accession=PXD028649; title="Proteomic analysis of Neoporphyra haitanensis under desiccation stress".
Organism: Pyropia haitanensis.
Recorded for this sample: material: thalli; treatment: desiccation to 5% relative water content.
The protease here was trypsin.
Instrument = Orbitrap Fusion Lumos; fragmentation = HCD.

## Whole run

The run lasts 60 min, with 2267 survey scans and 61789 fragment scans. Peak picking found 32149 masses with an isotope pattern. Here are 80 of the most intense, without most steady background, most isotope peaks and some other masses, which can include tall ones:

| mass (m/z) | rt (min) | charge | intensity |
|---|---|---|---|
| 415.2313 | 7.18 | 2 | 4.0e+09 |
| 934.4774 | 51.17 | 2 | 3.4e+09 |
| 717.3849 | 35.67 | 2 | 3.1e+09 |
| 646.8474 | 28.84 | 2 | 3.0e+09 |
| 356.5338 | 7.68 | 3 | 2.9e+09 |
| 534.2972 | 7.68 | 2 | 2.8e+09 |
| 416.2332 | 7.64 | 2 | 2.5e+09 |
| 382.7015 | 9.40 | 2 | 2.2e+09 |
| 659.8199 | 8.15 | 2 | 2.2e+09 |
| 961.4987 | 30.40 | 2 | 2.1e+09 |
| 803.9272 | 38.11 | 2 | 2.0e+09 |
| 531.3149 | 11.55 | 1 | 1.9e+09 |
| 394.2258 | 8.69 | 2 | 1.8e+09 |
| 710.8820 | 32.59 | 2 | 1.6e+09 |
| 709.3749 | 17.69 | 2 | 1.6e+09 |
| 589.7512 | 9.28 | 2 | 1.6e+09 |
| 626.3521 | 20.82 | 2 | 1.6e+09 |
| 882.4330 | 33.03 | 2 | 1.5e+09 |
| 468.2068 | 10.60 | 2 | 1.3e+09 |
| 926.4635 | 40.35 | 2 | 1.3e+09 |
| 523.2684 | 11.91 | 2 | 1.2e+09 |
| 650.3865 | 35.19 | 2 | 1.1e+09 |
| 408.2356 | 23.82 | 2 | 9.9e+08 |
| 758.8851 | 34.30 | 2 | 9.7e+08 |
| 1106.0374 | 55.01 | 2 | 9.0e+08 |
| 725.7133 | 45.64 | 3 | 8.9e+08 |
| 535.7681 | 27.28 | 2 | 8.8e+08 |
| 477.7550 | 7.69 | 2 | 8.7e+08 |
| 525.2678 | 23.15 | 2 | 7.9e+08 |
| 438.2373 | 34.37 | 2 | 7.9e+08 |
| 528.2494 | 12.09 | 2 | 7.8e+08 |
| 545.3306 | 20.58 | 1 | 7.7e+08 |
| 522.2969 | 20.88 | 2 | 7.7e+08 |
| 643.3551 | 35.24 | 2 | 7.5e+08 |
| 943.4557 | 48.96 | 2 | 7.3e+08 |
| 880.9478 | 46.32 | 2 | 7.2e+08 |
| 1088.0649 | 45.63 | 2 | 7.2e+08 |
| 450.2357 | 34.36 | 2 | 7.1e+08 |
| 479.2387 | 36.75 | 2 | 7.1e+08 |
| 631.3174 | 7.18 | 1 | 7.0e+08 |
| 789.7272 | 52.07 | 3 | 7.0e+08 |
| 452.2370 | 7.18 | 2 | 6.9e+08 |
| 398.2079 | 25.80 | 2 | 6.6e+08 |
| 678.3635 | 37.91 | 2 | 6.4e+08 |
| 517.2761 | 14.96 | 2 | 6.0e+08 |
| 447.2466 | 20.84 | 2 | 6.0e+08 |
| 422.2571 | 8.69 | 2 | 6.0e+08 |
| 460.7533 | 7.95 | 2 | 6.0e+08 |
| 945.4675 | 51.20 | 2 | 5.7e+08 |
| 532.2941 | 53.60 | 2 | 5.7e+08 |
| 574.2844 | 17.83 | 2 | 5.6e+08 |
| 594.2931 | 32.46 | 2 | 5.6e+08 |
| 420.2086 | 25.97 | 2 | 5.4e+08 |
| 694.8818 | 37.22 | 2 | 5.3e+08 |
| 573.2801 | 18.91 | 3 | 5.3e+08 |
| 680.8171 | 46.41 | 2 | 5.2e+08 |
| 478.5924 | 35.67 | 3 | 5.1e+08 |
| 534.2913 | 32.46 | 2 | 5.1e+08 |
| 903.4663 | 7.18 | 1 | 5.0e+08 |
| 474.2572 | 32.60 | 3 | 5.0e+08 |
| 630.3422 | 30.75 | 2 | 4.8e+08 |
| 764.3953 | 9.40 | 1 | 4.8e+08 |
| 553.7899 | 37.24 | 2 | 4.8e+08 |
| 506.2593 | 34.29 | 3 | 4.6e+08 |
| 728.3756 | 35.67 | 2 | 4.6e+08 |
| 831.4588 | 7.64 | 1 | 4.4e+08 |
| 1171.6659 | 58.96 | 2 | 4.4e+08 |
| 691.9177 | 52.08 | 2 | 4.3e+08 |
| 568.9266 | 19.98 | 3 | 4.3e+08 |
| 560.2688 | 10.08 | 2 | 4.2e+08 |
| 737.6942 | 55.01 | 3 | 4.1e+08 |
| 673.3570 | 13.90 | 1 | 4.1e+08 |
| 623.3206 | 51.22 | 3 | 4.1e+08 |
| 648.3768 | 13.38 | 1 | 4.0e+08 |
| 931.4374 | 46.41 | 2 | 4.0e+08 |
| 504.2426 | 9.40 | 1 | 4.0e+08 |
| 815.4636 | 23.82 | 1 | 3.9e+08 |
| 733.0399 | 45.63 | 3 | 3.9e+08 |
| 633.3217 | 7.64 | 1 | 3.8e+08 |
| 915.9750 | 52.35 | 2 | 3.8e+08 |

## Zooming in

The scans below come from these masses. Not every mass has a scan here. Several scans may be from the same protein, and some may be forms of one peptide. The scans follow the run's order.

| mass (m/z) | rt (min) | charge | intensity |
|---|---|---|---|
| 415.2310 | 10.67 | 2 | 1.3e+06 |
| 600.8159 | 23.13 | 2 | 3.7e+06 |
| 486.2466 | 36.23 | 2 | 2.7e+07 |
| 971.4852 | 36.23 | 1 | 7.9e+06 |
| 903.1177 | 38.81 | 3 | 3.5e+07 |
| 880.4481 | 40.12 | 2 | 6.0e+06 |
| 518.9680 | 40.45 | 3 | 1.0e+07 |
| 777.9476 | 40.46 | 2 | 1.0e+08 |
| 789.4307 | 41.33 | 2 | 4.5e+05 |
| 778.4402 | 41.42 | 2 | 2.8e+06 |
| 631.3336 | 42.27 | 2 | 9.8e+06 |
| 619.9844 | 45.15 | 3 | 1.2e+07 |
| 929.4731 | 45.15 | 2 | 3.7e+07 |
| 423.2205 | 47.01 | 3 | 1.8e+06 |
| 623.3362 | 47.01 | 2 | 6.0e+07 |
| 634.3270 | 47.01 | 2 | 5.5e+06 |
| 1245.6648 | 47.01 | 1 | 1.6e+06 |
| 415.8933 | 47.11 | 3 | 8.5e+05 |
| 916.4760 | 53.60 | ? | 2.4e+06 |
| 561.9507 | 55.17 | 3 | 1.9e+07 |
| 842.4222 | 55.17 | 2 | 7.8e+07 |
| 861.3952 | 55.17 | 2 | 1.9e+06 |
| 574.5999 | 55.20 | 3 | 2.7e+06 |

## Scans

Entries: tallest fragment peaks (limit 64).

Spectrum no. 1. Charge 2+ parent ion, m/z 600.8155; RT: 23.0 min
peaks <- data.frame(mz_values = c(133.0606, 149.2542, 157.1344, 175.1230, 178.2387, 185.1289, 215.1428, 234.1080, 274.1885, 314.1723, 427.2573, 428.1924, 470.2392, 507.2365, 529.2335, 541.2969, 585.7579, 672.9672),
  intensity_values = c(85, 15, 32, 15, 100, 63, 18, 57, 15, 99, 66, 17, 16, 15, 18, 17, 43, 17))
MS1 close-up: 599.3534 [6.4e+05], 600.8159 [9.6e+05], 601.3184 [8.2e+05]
Leading candidate: IAEIINNQATN (confident)
Matched peaks: 133.0606 is y1, 157.1344 is a2, 185.1289 is b2, 234.1080 is y2, 314.1723 is b3, 427.2573 is b4, 428.1924 is int. NNQA, 470.2392 is int. INNQ, 529.2335 is y5-H2O

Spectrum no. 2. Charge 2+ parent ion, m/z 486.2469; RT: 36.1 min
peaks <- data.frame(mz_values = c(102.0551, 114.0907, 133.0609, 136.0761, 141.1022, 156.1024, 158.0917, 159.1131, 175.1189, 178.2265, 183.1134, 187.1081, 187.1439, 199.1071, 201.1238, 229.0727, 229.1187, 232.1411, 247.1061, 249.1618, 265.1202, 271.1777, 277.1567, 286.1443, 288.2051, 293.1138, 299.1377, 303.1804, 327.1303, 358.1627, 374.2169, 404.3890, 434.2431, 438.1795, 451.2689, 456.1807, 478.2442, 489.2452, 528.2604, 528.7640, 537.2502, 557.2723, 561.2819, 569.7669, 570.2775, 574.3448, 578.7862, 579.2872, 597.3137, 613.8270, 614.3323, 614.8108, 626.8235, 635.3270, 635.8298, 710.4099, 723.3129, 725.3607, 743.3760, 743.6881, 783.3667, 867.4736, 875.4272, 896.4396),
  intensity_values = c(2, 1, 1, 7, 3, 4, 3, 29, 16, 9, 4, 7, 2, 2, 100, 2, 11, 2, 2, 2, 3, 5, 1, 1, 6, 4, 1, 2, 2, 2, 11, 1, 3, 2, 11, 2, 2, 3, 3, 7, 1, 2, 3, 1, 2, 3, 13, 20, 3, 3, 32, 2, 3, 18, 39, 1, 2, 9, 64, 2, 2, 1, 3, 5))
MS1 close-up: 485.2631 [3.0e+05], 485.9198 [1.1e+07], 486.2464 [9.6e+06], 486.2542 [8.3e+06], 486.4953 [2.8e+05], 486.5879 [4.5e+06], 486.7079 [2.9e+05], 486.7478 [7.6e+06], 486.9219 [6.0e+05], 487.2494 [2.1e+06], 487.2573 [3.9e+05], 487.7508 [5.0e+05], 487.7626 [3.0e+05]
Leading candidate: DIEYYLR (confident)
Matched peaks: 102.0551 is imm. E, 136.0761 is imm. Y, 158.0917 is y1-NH3, 175.1189 is y1, 201.1238 is a2, 229.1187 is b2, 249.1618 is int. YL-CO, 265.1202 is int. EY-CO, 271.1777 is y2-NH3, 277.1567 is int. YL, 288.2051 is y2, 293.1138 is int. EY, 358.1627 is b3, 434.2431 is y3-NH3, 451.2689 is y3, 456.1807 is int. EYY, 614.3323 is y4, 725.3607 is y5-H2O, 743.3760 is y5

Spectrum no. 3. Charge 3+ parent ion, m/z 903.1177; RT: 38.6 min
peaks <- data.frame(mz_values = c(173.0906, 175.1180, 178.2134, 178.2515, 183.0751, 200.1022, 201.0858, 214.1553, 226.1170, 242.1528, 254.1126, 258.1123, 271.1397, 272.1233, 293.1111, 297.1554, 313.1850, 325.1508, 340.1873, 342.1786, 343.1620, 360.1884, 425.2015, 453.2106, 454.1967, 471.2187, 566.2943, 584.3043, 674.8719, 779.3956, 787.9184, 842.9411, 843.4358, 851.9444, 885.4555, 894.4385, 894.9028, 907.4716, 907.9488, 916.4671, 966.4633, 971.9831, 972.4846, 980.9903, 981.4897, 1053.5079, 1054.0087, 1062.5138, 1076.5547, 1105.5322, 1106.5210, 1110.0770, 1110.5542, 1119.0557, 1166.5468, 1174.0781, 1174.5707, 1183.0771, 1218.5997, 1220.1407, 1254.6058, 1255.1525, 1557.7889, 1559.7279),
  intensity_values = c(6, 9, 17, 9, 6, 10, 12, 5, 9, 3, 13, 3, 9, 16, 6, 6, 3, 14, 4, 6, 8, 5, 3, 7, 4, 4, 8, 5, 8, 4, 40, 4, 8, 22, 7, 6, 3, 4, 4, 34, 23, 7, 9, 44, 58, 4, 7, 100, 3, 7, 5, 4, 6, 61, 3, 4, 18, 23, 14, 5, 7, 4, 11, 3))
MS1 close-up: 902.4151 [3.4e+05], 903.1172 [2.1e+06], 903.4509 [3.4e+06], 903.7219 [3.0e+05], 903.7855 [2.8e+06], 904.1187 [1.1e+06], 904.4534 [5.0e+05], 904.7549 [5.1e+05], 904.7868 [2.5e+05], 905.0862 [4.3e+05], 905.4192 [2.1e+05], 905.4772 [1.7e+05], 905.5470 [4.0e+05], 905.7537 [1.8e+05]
Leading candidate: no confident match

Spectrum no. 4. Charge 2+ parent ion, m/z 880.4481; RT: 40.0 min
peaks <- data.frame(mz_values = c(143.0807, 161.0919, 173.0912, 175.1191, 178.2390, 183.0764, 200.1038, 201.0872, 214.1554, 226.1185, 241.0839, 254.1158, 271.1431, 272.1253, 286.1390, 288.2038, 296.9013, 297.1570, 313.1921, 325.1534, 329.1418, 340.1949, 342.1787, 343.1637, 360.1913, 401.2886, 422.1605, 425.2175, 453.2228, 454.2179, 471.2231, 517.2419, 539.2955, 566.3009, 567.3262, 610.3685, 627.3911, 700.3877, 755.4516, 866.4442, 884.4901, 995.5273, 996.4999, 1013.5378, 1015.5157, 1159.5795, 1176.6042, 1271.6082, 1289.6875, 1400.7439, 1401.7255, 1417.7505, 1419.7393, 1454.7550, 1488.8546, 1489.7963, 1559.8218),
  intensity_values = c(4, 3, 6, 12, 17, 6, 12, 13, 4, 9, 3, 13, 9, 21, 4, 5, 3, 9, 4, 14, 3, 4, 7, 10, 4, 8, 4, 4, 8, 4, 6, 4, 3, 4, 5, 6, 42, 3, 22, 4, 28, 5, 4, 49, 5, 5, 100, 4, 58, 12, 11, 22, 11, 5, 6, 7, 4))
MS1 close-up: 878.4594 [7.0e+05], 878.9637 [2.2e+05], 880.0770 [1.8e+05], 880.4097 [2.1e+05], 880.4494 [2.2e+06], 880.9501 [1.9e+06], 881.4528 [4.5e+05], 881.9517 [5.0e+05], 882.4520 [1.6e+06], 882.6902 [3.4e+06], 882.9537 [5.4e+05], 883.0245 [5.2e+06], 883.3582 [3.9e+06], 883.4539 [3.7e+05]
Leading candidate: EAAAQLYEEQPELLR (confident)
Matched peaks: 173.0912 is a2, 175.1191 is y1, 183.0764 is b2-H2O, 200.1038 is int. AQ, 201.0872 is b2, 226.1185 is int. QP, 254.1158 is b3-H2O, 271.1431 is int. AAQ, 272.1253 is b3, 288.2038 is y2, 313.1921 is int. AQL, 325.1534 is b4-H2O, 342.1787 is int. AAAQ, 343.1637 is b4, 401.2886 is y3, 422.1605 is int. YEE, 471.2231 is b5, 566.3009 is b6-H2O, 610.3685 is y5-NH3, 627.3911 is y5, 755.4516 is y6, 884.4901 is y7, 995.5273 is y8-H2O, 996.4999 is y8-NH3, 1013.5378 is y8, 1159.5795 is y9-NH3, 1176.6042 is y9, 1289.6875 is y10, 1417.7505 is y11, 1559.8218 is y13

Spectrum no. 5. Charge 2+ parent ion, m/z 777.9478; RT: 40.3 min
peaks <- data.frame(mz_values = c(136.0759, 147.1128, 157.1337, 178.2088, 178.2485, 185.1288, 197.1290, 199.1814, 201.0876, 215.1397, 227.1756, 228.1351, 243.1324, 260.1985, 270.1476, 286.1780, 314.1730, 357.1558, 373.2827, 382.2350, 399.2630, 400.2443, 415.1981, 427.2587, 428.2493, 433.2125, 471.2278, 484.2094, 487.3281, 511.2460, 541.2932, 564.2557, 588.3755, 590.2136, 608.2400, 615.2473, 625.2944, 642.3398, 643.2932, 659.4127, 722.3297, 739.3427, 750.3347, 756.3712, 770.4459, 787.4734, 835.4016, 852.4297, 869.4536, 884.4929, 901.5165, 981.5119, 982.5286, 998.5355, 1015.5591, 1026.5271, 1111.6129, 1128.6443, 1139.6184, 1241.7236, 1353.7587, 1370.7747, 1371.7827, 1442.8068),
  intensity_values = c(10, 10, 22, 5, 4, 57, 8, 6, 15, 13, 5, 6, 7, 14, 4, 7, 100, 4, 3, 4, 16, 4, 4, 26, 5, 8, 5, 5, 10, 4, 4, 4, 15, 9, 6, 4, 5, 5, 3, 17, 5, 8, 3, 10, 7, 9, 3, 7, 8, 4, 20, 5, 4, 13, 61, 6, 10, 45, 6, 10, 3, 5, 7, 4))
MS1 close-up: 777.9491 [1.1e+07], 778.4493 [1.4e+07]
Relative to scan 1, the neutral mass is about 354.26 Da heavier. Shared peaks include scan 1's b2, b3 and b4. Moved by the same mass: scan 1's y1 to 487.3281 (y4 here), y2 to 588.3755 (y5 here).
Leading candidate: IAEIINNQATNILK (confident)
Matched peaks: 147.1128 is y1, 157.1337 is a2, 185.1288 is b2, 199.1814 is int. II-CO, 201.0876 is int. AE, 227.1756 is int. II, 228.1351 is int. IN, 260.1985 is y2, 286.1780 is a3, 314.1730 is b3, 357.1558 is int. NNQ, 373.2827 is y3, 399.2630 is a4, 415.1981 is int. NQAT, 427.2587 is b4, 487.3281 is y4, 588.3755 is y5, 659.4127 is y6, 770.4459 is y7-NH3, 787.4734 is y7, 884.4929 is y8-NH3, 901.5165 is y8, 998.5355 is y9-NH3, 1015.5591 is y9, 1111.6129 is y10-NH3, 1128.6443 is y10, 1241.7236 is y11, 1370.7747 is y12, 1371.7827 is y12 iso1

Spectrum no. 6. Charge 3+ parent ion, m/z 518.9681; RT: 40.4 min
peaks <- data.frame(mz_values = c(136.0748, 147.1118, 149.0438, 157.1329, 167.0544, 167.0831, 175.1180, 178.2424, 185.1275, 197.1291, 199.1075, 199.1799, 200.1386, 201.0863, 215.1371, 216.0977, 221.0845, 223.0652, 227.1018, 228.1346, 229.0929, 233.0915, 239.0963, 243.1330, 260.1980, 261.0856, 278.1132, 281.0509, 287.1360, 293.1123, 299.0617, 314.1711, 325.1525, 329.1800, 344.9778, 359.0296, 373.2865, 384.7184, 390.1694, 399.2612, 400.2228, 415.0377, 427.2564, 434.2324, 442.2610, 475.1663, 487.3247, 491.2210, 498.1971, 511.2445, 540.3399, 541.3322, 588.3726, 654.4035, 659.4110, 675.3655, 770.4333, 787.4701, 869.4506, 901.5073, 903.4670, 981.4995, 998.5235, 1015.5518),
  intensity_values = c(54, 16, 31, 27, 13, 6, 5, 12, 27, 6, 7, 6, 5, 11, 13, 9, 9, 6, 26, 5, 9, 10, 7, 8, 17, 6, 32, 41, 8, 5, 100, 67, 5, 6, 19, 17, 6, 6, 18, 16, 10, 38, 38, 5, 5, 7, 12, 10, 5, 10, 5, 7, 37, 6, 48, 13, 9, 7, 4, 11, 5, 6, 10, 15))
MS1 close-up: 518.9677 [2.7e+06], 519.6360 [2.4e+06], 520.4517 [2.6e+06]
The same neutral mass as scan 5, in a different charge state and at about the same time. The peaks in common include scan 5's y2, y3, y4, y5, y6, y7, y8 and y9.
Leading candidate: IAEIINNQATNILK (confident)
Matched peaks: 147.1118 is y1, 157.1329 is a2, 185.1275 is b2, 260.1980 is y2, 287.1360 is int. ATN, 314.1711 is b3, 329.1800 is int. TNI, 373.2865 is y3, 399.2612 is a4, 400.2228 is int. ATNI, 427.2564 is b4, 487.3247 is y4, 540.3399 is b5, 588.3726 is y5, 659.4110 is y6, 770.4333 is y7-NH3, 787.4701 is y7, 901.5073 is y8, 998.5235 is y9-NH3, 1015.5518 is y9

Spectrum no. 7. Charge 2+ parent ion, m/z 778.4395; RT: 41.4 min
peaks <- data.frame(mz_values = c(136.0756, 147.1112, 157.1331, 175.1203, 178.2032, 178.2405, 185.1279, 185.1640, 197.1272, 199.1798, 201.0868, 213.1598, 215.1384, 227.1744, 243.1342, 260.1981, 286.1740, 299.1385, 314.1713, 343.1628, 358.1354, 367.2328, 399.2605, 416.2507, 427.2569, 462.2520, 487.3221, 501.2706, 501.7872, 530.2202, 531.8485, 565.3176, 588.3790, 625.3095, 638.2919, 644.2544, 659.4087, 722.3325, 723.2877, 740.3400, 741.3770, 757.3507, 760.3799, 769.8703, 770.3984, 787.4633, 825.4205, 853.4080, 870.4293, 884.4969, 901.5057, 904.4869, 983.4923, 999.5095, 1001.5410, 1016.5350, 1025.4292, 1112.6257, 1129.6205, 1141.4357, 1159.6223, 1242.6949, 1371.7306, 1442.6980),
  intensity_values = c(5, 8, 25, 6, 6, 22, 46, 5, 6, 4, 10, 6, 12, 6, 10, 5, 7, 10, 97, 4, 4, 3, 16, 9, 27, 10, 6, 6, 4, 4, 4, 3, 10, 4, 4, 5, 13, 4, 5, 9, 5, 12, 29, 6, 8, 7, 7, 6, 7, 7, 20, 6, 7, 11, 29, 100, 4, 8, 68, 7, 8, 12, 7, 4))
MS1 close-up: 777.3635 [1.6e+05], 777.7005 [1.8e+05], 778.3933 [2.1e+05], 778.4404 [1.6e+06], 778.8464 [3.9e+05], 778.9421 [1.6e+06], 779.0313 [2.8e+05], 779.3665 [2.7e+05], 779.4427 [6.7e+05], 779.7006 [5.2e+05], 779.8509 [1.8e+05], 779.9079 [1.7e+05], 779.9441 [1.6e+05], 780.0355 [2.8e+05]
Leading candidate: IAEIINDQATNILK (probable)
Matched peaks: 147.1112 is y1, 157.1331 is a2, 185.1279 is b2, 199.1798 is int. II-CO, 201.0868 is int. AE, 215.1384 is int. EI-CO, 227.1744 is int. II, 243.1342 is int. EI, 260.1981 is y2, 286.1740 is a3, 314.1713 is b3, 343.1628 is int. IND, 358.1354 is int. NDQ, 399.2605 is a4, 427.2569 is b4, 487.3221 is y4, 565.3176 is y10++, 588.3790 is y5, 659.4087 is y6, 787.4633 is y7, 884.4969 is y8-H2O, 999.5095 is y9-NH3, 1016.5350 is y9, 1129.6205 is y10, 1242.6949 is y11, 1371.7306 is y12

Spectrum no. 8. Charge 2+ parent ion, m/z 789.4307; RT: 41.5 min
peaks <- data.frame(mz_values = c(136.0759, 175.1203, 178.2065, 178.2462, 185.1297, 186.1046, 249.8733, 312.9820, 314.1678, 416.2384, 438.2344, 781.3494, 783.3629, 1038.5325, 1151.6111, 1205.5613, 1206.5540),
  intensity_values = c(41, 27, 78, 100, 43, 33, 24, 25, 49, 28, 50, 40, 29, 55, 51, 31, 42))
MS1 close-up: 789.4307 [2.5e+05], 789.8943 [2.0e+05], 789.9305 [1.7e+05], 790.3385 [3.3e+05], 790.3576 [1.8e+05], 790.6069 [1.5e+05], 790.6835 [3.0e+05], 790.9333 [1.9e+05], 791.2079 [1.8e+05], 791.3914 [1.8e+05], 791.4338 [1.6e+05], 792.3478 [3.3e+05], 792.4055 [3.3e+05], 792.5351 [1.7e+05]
Leading candidate: IAEIINDQATNILK with a sodium ion in place of a proton (+21.982 Da) (unlocalised) (possible)
Matched peaks: 185.1297 is b2, 314.1678 is b3, 1038.5325 is y9, 1151.6111 is y10, 1205.5613 is b11

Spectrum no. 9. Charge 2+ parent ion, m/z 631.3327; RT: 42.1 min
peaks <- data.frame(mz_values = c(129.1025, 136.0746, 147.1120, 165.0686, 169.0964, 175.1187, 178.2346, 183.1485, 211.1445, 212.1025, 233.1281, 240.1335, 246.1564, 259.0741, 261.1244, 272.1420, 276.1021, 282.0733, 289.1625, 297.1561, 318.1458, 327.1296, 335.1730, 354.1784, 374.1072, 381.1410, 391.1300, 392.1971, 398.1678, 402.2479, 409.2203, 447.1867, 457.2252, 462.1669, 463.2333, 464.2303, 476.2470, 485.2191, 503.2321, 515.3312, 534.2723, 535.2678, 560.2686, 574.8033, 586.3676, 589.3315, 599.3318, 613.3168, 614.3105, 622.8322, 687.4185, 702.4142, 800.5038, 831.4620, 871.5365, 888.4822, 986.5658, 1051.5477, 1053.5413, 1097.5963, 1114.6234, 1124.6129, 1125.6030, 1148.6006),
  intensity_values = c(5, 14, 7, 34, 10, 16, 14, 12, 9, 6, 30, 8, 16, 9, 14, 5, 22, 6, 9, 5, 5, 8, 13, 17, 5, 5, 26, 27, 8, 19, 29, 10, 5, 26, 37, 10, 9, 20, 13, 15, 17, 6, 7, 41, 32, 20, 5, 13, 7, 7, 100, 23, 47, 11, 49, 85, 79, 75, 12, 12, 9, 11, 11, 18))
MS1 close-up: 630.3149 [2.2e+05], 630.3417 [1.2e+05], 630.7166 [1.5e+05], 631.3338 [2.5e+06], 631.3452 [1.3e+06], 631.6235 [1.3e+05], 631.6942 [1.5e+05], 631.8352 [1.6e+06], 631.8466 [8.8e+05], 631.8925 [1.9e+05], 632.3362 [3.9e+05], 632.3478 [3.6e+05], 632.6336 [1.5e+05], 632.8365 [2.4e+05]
Leading candidate: M(+15.99)QDAITAILNR (confident)
Matched peaks: 175.1187 is y1, 212.1025 is b2-CH4SO, 259.0741 is b2-NH3, 276.1021 is b2, 289.1625 is y2, 327.1296 is b3-CH4SO, 374.1072 is b3-NH3, 391.1300 is b3, 398.1678 is b4-CH4SO, 402.2479 is y3, 462.1669 is b4, 515.3312 is y4, 586.3676 is y5, 599.3318 is parent-CH4SO++, 687.4185 is y6, 800.5038 is y7, 871.5365 is y8, 986.5658 is y9, 1097.5963 is y10-NH3, 1114.6234 is y10
Further peaks fit a co-eluting peptide: IPYGELLTEAR/2 at m/z 631.34, with 211.1445 is b2, 246.1564 is y2, 476.2470 is y4, 589.3315 is y5, 702.4142 is y6, 831.4620 is y7, 888.4822 is y8, 1051.5477 is y9, 1148.6006 is y10

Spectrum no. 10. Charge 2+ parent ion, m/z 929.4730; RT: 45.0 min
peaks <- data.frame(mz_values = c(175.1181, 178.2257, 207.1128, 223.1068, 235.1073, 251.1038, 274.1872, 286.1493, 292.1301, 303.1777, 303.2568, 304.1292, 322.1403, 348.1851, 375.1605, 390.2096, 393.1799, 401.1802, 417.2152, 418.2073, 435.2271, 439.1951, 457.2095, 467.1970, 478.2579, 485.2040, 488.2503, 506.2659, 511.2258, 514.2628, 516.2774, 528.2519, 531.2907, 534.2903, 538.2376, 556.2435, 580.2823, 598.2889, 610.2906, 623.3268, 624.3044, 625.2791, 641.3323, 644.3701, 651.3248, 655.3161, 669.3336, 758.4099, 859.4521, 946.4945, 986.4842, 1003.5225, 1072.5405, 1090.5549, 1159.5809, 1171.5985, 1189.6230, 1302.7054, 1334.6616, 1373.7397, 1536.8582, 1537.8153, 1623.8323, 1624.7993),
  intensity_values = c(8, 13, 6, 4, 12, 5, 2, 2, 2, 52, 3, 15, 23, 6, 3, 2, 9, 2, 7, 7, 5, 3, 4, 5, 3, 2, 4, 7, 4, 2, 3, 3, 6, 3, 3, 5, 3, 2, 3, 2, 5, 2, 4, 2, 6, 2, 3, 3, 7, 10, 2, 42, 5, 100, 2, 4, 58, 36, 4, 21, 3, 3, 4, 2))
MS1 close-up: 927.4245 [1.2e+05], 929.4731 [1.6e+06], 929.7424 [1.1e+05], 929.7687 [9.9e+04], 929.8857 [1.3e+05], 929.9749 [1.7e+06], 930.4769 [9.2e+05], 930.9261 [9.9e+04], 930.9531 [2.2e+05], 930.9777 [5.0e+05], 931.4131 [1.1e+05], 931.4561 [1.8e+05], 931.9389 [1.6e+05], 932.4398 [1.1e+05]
Leading candidate: YASYALVSGSTNILDQR (confident)
Matched peaks: 175.1181 is y1, 207.1128 is a2, 223.1068 is int. SY-CO, 235.1073 is b2, 251.1038 is int. SY, 286.1493 is y2-NH3, 303.1777 is y2, 304.1292 is b3-H2O, 322.1403 is b3, 393.1799 is int. ASYA, 401.1802 is y3-NH3, 418.2073 is y3, 435.2271 is int. SYAL, 457.2095 is a4, 467.1970 is b4-H2O, 485.2040 is b4, 514.2628 is y4-NH3, 531.2907 is y4, 538.2376 is b5-H2O, 556.2435 is b5, 641.3323 is a6, 644.3701 is y5, 651.3248 is b6-H2O, 669.3336 is b6, 758.4099 is y6, 859.4521 is y7, 946.4945 is y8, 986.4842 is y9-NH3, 1003.5225 is y9, 1072.5405 is y10-H2O, 1090.5549 is y10, 1171.5985 is y11-H2O, 1189.6230 is y11, 1302.7054 is y12, 1373.7397 is y13, 1623.8323 is y15

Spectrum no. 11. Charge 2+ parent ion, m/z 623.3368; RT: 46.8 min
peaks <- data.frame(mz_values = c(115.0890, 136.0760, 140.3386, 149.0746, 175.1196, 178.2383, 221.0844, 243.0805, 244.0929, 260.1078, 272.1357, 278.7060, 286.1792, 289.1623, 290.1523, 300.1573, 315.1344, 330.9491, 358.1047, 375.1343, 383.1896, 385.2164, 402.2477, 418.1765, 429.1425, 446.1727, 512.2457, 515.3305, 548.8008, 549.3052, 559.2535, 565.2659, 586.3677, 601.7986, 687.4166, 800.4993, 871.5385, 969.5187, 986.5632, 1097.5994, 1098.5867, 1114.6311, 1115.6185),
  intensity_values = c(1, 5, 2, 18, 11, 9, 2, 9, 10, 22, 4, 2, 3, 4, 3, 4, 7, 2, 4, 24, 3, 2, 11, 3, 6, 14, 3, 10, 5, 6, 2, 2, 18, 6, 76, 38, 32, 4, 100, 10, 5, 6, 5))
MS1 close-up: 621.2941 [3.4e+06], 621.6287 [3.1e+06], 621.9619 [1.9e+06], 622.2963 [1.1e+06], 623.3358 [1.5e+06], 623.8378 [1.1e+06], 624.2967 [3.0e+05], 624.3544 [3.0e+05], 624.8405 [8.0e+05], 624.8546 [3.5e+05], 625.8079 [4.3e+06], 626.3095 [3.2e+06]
Compared with scan 9, this peptide measures about 15.99 Da lighter. Recurring here: scan 9's y3, y4, y5, y6, y7, y8, y9 and y10. Moved by the same mass: that scan's b2 to 260.1078, b3 to 375.1343, b4 to 446.1727.
Leading candidate: MQDAITAILNR (confident)
Matched peaks: 175.1196 is y1, 243.0805 is b2-NH3, 244.0929 is int. QD, 260.1078 is b2, 272.1357 is y2-NH3, 286.1792 is int. AIT, 289.1623 is y2, 300.1573 is int. DAI, 358.1047 is b3-NH3, 375.1343 is b3, 385.2164 is y3-NH3, 402.2477 is y3, 418.1765 is a4, 429.1425 is b4-NH3, 446.1727 is b4, 515.3305 is y4, 549.3052 is y10-NH3++, 559.2535 is b5, 586.3677 is y5, 687.4166 is y6, 800.4993 is y7, 871.5385 is y8, 986.5632 is y9, 1097.5994 is y10-NH3, 1114.6311 is y10

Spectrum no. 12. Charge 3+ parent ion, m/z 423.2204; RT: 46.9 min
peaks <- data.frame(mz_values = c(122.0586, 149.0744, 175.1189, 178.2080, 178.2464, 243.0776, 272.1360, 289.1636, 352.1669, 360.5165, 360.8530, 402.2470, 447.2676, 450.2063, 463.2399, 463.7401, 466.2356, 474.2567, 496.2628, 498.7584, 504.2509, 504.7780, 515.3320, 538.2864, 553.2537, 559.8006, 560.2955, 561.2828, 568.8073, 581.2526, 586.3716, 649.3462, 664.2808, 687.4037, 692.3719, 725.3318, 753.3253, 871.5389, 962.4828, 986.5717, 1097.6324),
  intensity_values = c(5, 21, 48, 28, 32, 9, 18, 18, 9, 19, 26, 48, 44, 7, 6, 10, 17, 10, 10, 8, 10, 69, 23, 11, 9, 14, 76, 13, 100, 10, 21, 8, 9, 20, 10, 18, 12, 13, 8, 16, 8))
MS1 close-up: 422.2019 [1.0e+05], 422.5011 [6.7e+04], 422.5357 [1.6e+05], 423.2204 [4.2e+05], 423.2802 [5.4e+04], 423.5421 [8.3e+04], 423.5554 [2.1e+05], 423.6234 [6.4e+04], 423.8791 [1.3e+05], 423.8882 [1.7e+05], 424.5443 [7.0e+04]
Against scan 11, this peptide measures about 21.98 Da heavier. Shared peaks include scan 11's y1, y2, y3, y4, y5 and y8.
Leading candidate: MQDAITAILNR with a sodium ion in place of a proton (+21.982 Da) (unlocalised) (probable)
Matched peaks: 175.1189 is y1, 243.0776 is b2-NH3, 272.1360 is y2-NH3, 289.1636 is y2, 402.2470 is y3, 496.2628 is y9-NH3++, 504.7780 is y9++, 515.3320 is y4, 559.8006 is y10-H2O++, 560.2955 is y10-NH3++, 568.8073 is y10++, 586.3716 is y5, 664.2808 is b6-H2O, 725.3318 is a7, 753.3253 is b7, 871.5389 is y8

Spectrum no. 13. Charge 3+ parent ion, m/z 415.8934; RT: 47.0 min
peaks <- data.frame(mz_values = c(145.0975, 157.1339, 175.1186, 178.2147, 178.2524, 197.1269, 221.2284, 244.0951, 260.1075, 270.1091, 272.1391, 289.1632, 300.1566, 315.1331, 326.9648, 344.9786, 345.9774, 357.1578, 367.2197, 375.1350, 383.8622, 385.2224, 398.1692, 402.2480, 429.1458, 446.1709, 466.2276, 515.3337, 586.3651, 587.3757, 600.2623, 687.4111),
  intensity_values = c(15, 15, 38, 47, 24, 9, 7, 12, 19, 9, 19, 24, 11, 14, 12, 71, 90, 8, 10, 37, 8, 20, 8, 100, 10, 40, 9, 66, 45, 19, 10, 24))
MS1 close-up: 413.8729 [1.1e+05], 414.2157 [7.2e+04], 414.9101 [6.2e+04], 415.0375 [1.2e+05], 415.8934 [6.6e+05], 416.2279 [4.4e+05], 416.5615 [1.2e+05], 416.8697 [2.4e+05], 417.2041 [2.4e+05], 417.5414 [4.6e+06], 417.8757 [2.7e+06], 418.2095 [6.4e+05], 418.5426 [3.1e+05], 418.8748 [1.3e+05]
Same neutral mass as scan 11, in a different charge state and at about the same time. The peaks in common include that scan's b3, b4, y1, y2, y3, y4, y5 and y6.
Leading candidate: MQDAITAILNR (confident)
Matched peaks: 175.1186 is y1, 244.0951 is int. QD, 260.1075 is b2, 272.1391 is y2-NH3, 289.1632 is y2, 300.1566 is int. DAI, 315.1331 is int. QDA, 375.1350 is b3, 385.2224 is y3-NH3, 402.2480 is y3, 429.1458 is b4-NH3, 446.1709 is b4, 515.3337 is y4, 586.3651 is y5, 687.4111 is y6

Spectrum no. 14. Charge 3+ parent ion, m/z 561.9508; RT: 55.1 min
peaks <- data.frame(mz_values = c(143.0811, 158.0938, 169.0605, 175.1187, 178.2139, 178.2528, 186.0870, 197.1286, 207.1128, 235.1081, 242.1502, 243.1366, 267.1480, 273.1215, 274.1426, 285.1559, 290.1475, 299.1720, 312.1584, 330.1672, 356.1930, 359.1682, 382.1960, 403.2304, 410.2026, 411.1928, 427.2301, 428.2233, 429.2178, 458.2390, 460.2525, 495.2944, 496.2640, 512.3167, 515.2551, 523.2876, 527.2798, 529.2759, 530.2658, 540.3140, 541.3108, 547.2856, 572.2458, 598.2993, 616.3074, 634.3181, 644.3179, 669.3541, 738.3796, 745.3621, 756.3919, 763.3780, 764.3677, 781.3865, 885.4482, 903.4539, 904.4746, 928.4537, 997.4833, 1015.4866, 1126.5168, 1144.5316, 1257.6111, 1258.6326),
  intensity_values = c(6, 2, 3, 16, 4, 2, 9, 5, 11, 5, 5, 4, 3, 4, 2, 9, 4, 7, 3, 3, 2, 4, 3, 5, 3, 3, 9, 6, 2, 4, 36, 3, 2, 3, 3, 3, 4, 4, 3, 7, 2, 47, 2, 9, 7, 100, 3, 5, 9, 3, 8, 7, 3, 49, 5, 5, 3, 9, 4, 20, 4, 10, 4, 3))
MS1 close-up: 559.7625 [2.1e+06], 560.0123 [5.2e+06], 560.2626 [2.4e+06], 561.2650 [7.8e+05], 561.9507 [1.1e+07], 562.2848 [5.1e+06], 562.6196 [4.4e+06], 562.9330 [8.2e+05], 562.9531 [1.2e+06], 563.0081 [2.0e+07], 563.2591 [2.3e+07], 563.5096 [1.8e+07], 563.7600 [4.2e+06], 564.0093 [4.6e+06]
Leading candidate: AAVGQIESFFSSGLDR (confident)
Matched peaks: 143.0811 is b2, 158.0938 is y1-NH3, 175.1187 is y1, 186.0870 is int. GQ, 207.1128 is int. SF-CO, 235.1081 is int. SF, 242.1502 is b3, 243.1366 is int. IE, 273.1215 is y2-NH3, 274.1426 is y5++, 285.1559 is int. VGQ, 290.1475 is y2, 299.1720 is b4, 312.1584 is int. IES-H2O, 330.1672 is int. IES, 356.1930 is int. AVGQ, 382.1960 is y7-H2O++, 403.2304 is y3, 410.2026 is b5-NH3, 427.2301 is b5, 460.2525 is y4, 512.3167 is a6, 523.2876 is b6-NH3, 529.2759 is y5-H2O, 530.2658 is y5-NH3, 540.3140 is b6, 547.2856 is y5, 616.3074 is y6-H2O, 634.3181 is y6, 669.3541 is b7, 738.3796 is b8-H2O, 756.3919 is b8, 763.3780 is y7-H2O, 764.3677 is y7-NH3, 781.3865 is y7, 885.4482 is b9-H2O, 903.4539 is b9, 928.4537 is y8, 997.4833 is y9-H2O, 1015.4866 is y9, 1126.5168 is y10-H2O, 1144.5316 is y10, 1257.6111 is y11

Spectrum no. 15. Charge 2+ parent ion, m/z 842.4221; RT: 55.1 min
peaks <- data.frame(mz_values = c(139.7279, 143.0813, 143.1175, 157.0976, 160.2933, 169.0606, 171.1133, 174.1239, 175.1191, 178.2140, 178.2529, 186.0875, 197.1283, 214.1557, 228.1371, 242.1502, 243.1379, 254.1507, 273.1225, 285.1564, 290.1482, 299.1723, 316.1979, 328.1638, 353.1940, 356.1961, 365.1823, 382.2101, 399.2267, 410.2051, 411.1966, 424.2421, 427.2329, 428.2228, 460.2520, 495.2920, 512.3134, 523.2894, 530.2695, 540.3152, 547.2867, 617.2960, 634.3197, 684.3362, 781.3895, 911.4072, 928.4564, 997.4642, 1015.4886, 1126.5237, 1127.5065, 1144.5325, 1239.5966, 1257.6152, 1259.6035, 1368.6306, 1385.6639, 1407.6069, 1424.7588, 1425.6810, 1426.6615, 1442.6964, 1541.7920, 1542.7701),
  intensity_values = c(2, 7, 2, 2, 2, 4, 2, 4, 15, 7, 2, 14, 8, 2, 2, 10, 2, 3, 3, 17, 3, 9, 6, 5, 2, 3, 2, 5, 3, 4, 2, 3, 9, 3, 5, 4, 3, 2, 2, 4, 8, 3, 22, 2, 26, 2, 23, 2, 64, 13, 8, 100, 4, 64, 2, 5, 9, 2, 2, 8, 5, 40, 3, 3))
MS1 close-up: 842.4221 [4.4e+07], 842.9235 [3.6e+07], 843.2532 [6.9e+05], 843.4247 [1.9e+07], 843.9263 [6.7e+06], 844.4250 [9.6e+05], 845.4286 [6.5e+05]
Same neutral mass as scan 14, in a different charge state and at about the same time. Recurring here: scan 14's y4, y5, y6, y7, y8, y9, y10 and y11.
Leading candidate: AAVGQIESFFSSGLDR (confident)
Matched peaks: 143.0813 is b2, 143.1175 is int. AV-CO, 157.0976 is int. VG, 171.1133 is int. AV, 175.1191 is y1, 186.0875 is int. GQ, 214.1557 is a3, 228.1371 is int. AVG, 242.1502 is b3, 273.1225 is y2-NH3, 285.1564 is int. VGQ, 290.1482 is y2, 299.1723 is b4, 356.1961 is int. AVGQ, 410.2051 is b5-NH3, 427.2329 is b5, 460.2520 is y4, 523.2894 is b6-NH3, 540.3152 is b6, 547.2867 is y5, 617.2960 is y6-NH3, 634.3197 is y6, 684.3362 is y12-H2O++, 781.3895 is y7, 928.4564 is y8, 997.4642 is y9-H2O, 1015.4886 is y9, 1126.5237 is y10-H2O, 1127.5065 is y10-NH3, 1144.5325 is y10, 1239.5966 is y11-H2O, 1257.6152 is y11, 1368.6306 is y12-NH3, 1385.6639 is y12, 1425.6810 is y13-NH3, 1442.6964 is y13

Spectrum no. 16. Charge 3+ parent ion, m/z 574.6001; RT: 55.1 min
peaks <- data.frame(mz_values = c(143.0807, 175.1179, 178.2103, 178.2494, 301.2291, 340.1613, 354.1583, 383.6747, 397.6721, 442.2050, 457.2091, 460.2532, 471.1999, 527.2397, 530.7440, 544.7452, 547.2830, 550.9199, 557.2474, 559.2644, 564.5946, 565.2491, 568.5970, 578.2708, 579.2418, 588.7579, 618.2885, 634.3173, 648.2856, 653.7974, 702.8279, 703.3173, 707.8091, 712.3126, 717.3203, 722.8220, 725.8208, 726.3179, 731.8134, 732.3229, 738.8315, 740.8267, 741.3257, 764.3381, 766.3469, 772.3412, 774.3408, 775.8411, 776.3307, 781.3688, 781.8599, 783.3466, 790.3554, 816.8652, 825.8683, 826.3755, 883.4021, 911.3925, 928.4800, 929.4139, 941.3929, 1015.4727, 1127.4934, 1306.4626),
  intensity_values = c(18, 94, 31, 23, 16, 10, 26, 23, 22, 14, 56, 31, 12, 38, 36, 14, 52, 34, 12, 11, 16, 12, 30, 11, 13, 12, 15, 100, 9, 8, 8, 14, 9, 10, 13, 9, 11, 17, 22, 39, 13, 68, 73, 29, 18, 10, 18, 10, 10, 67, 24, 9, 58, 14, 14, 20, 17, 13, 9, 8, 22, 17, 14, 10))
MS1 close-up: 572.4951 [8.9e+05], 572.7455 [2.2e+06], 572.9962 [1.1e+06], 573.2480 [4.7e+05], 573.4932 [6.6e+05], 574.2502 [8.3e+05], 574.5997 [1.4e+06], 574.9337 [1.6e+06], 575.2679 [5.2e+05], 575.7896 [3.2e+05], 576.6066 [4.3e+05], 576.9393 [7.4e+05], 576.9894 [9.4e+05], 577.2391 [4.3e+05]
Against scan 14, the neutral mass is about 37.95 Da heavier. Recurring here: that scan's b2, y1, y4, y5, y6, y7 and y9. Moved by the same mass: scan 14's b9 to 941.3929.
Leading candidate: AAVGQIESFFSSGLDR plus a calcium ion in place of two protons (+37.947 Da), site not determined (probable)
Matched peaks: 143.0807 is b2, 175.1179 is y1, 460.2532 is y4, 527.2397 is y14+++, 547.2830 is y5, 550.9199 is y15+++, 568.5970 is parent-H2O+++, 634.3173 is y6, 648.2856 is y11++, 703.3173 is y12-H2O++, 712.3126 is y12++, 731.8134 is y13-H2O++, 732.3229 is y13-NH3++, 740.8267 is y13++, 741.3257 is y13++ iso1, 776.3307 is b8-H2O, 781.3688 is y7, 790.3554 is y14++, 816.8652 is y15-H2O++, 825.8683 is y15++, 826.3755 is y15++ iso1, 941.3929 is b9, 1015.4727 is y9

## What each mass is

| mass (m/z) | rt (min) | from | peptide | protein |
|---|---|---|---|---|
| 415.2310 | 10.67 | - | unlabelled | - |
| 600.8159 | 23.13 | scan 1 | IAEIINNQATN | a variant or close relative of apcF |
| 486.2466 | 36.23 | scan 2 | DIEYYLR | apcF |
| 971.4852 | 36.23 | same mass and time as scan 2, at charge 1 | DIEYYLR | apcF |
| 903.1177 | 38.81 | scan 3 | unlabelled | - |
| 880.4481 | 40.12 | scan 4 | EAAAQLYEEQPELLR | apcF |
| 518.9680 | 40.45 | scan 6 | IAEIINNQATNILK | a variant or close relative of apcF |
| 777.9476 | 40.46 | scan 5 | IAEIINNQATNILK | a variant or close relative of apcF |
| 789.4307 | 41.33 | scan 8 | IAEIINDQATNILK plus a sodium ion in place of a proton (+21.982 Da), site not determined (only a guess) | apcF, if the peptide is right |
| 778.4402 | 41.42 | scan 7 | IAEIINDQATNILK | apcF |
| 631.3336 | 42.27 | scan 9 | M(+15.99)QDAITAILNR | apcF |
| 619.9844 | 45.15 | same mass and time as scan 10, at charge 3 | YASYALVSGSTNILDQR | apcF |
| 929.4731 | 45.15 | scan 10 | YASYALVSGSTNILDQR | apcF |
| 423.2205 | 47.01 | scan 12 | MQDAITAILNR + a sodium ion in place of a proton (+21.982 Da) (site open) | apcF |
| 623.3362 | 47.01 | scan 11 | MQDAITAILNR | apcF |
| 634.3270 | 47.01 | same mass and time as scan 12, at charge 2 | MQDAITAILNR, carrying a sodium ion in place of a proton (+21.982 Da) at an undetermined site | apcF |
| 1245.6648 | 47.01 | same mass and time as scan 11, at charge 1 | MQDAITAILNR | apcF |
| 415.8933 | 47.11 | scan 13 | MQDAITAILNR | apcF |
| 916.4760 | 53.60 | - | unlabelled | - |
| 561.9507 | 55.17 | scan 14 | AAVGQIESFFSSGLDR | a variant or close relative of apcF |
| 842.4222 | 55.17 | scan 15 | AAVGQIESFFSSGLDR | a variant or close relative of apcF |
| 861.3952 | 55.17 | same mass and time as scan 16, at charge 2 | AAVGQIESFFSSGLDR, carrying a calcium ion in place of two protons (+37.947 Da) at an undetermined site | a variant or close relative of apcF |
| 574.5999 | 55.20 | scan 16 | AAVGQIESFFSSGLDR + a calcium ion in place of two protons (+37.947 Da) (site open) | a variant or close relative of apcF |

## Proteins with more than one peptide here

- Scans 1, 2, 4, 5, 6, 7, 9, 10, 11, 12, 13, 14, 15 and 16: 8 peptides of Allophycocyanin subunit beta-18 (apcF, Q1XDS1, Pyropia yezoensis) or of its close relatives. Scan 8 may belong here too.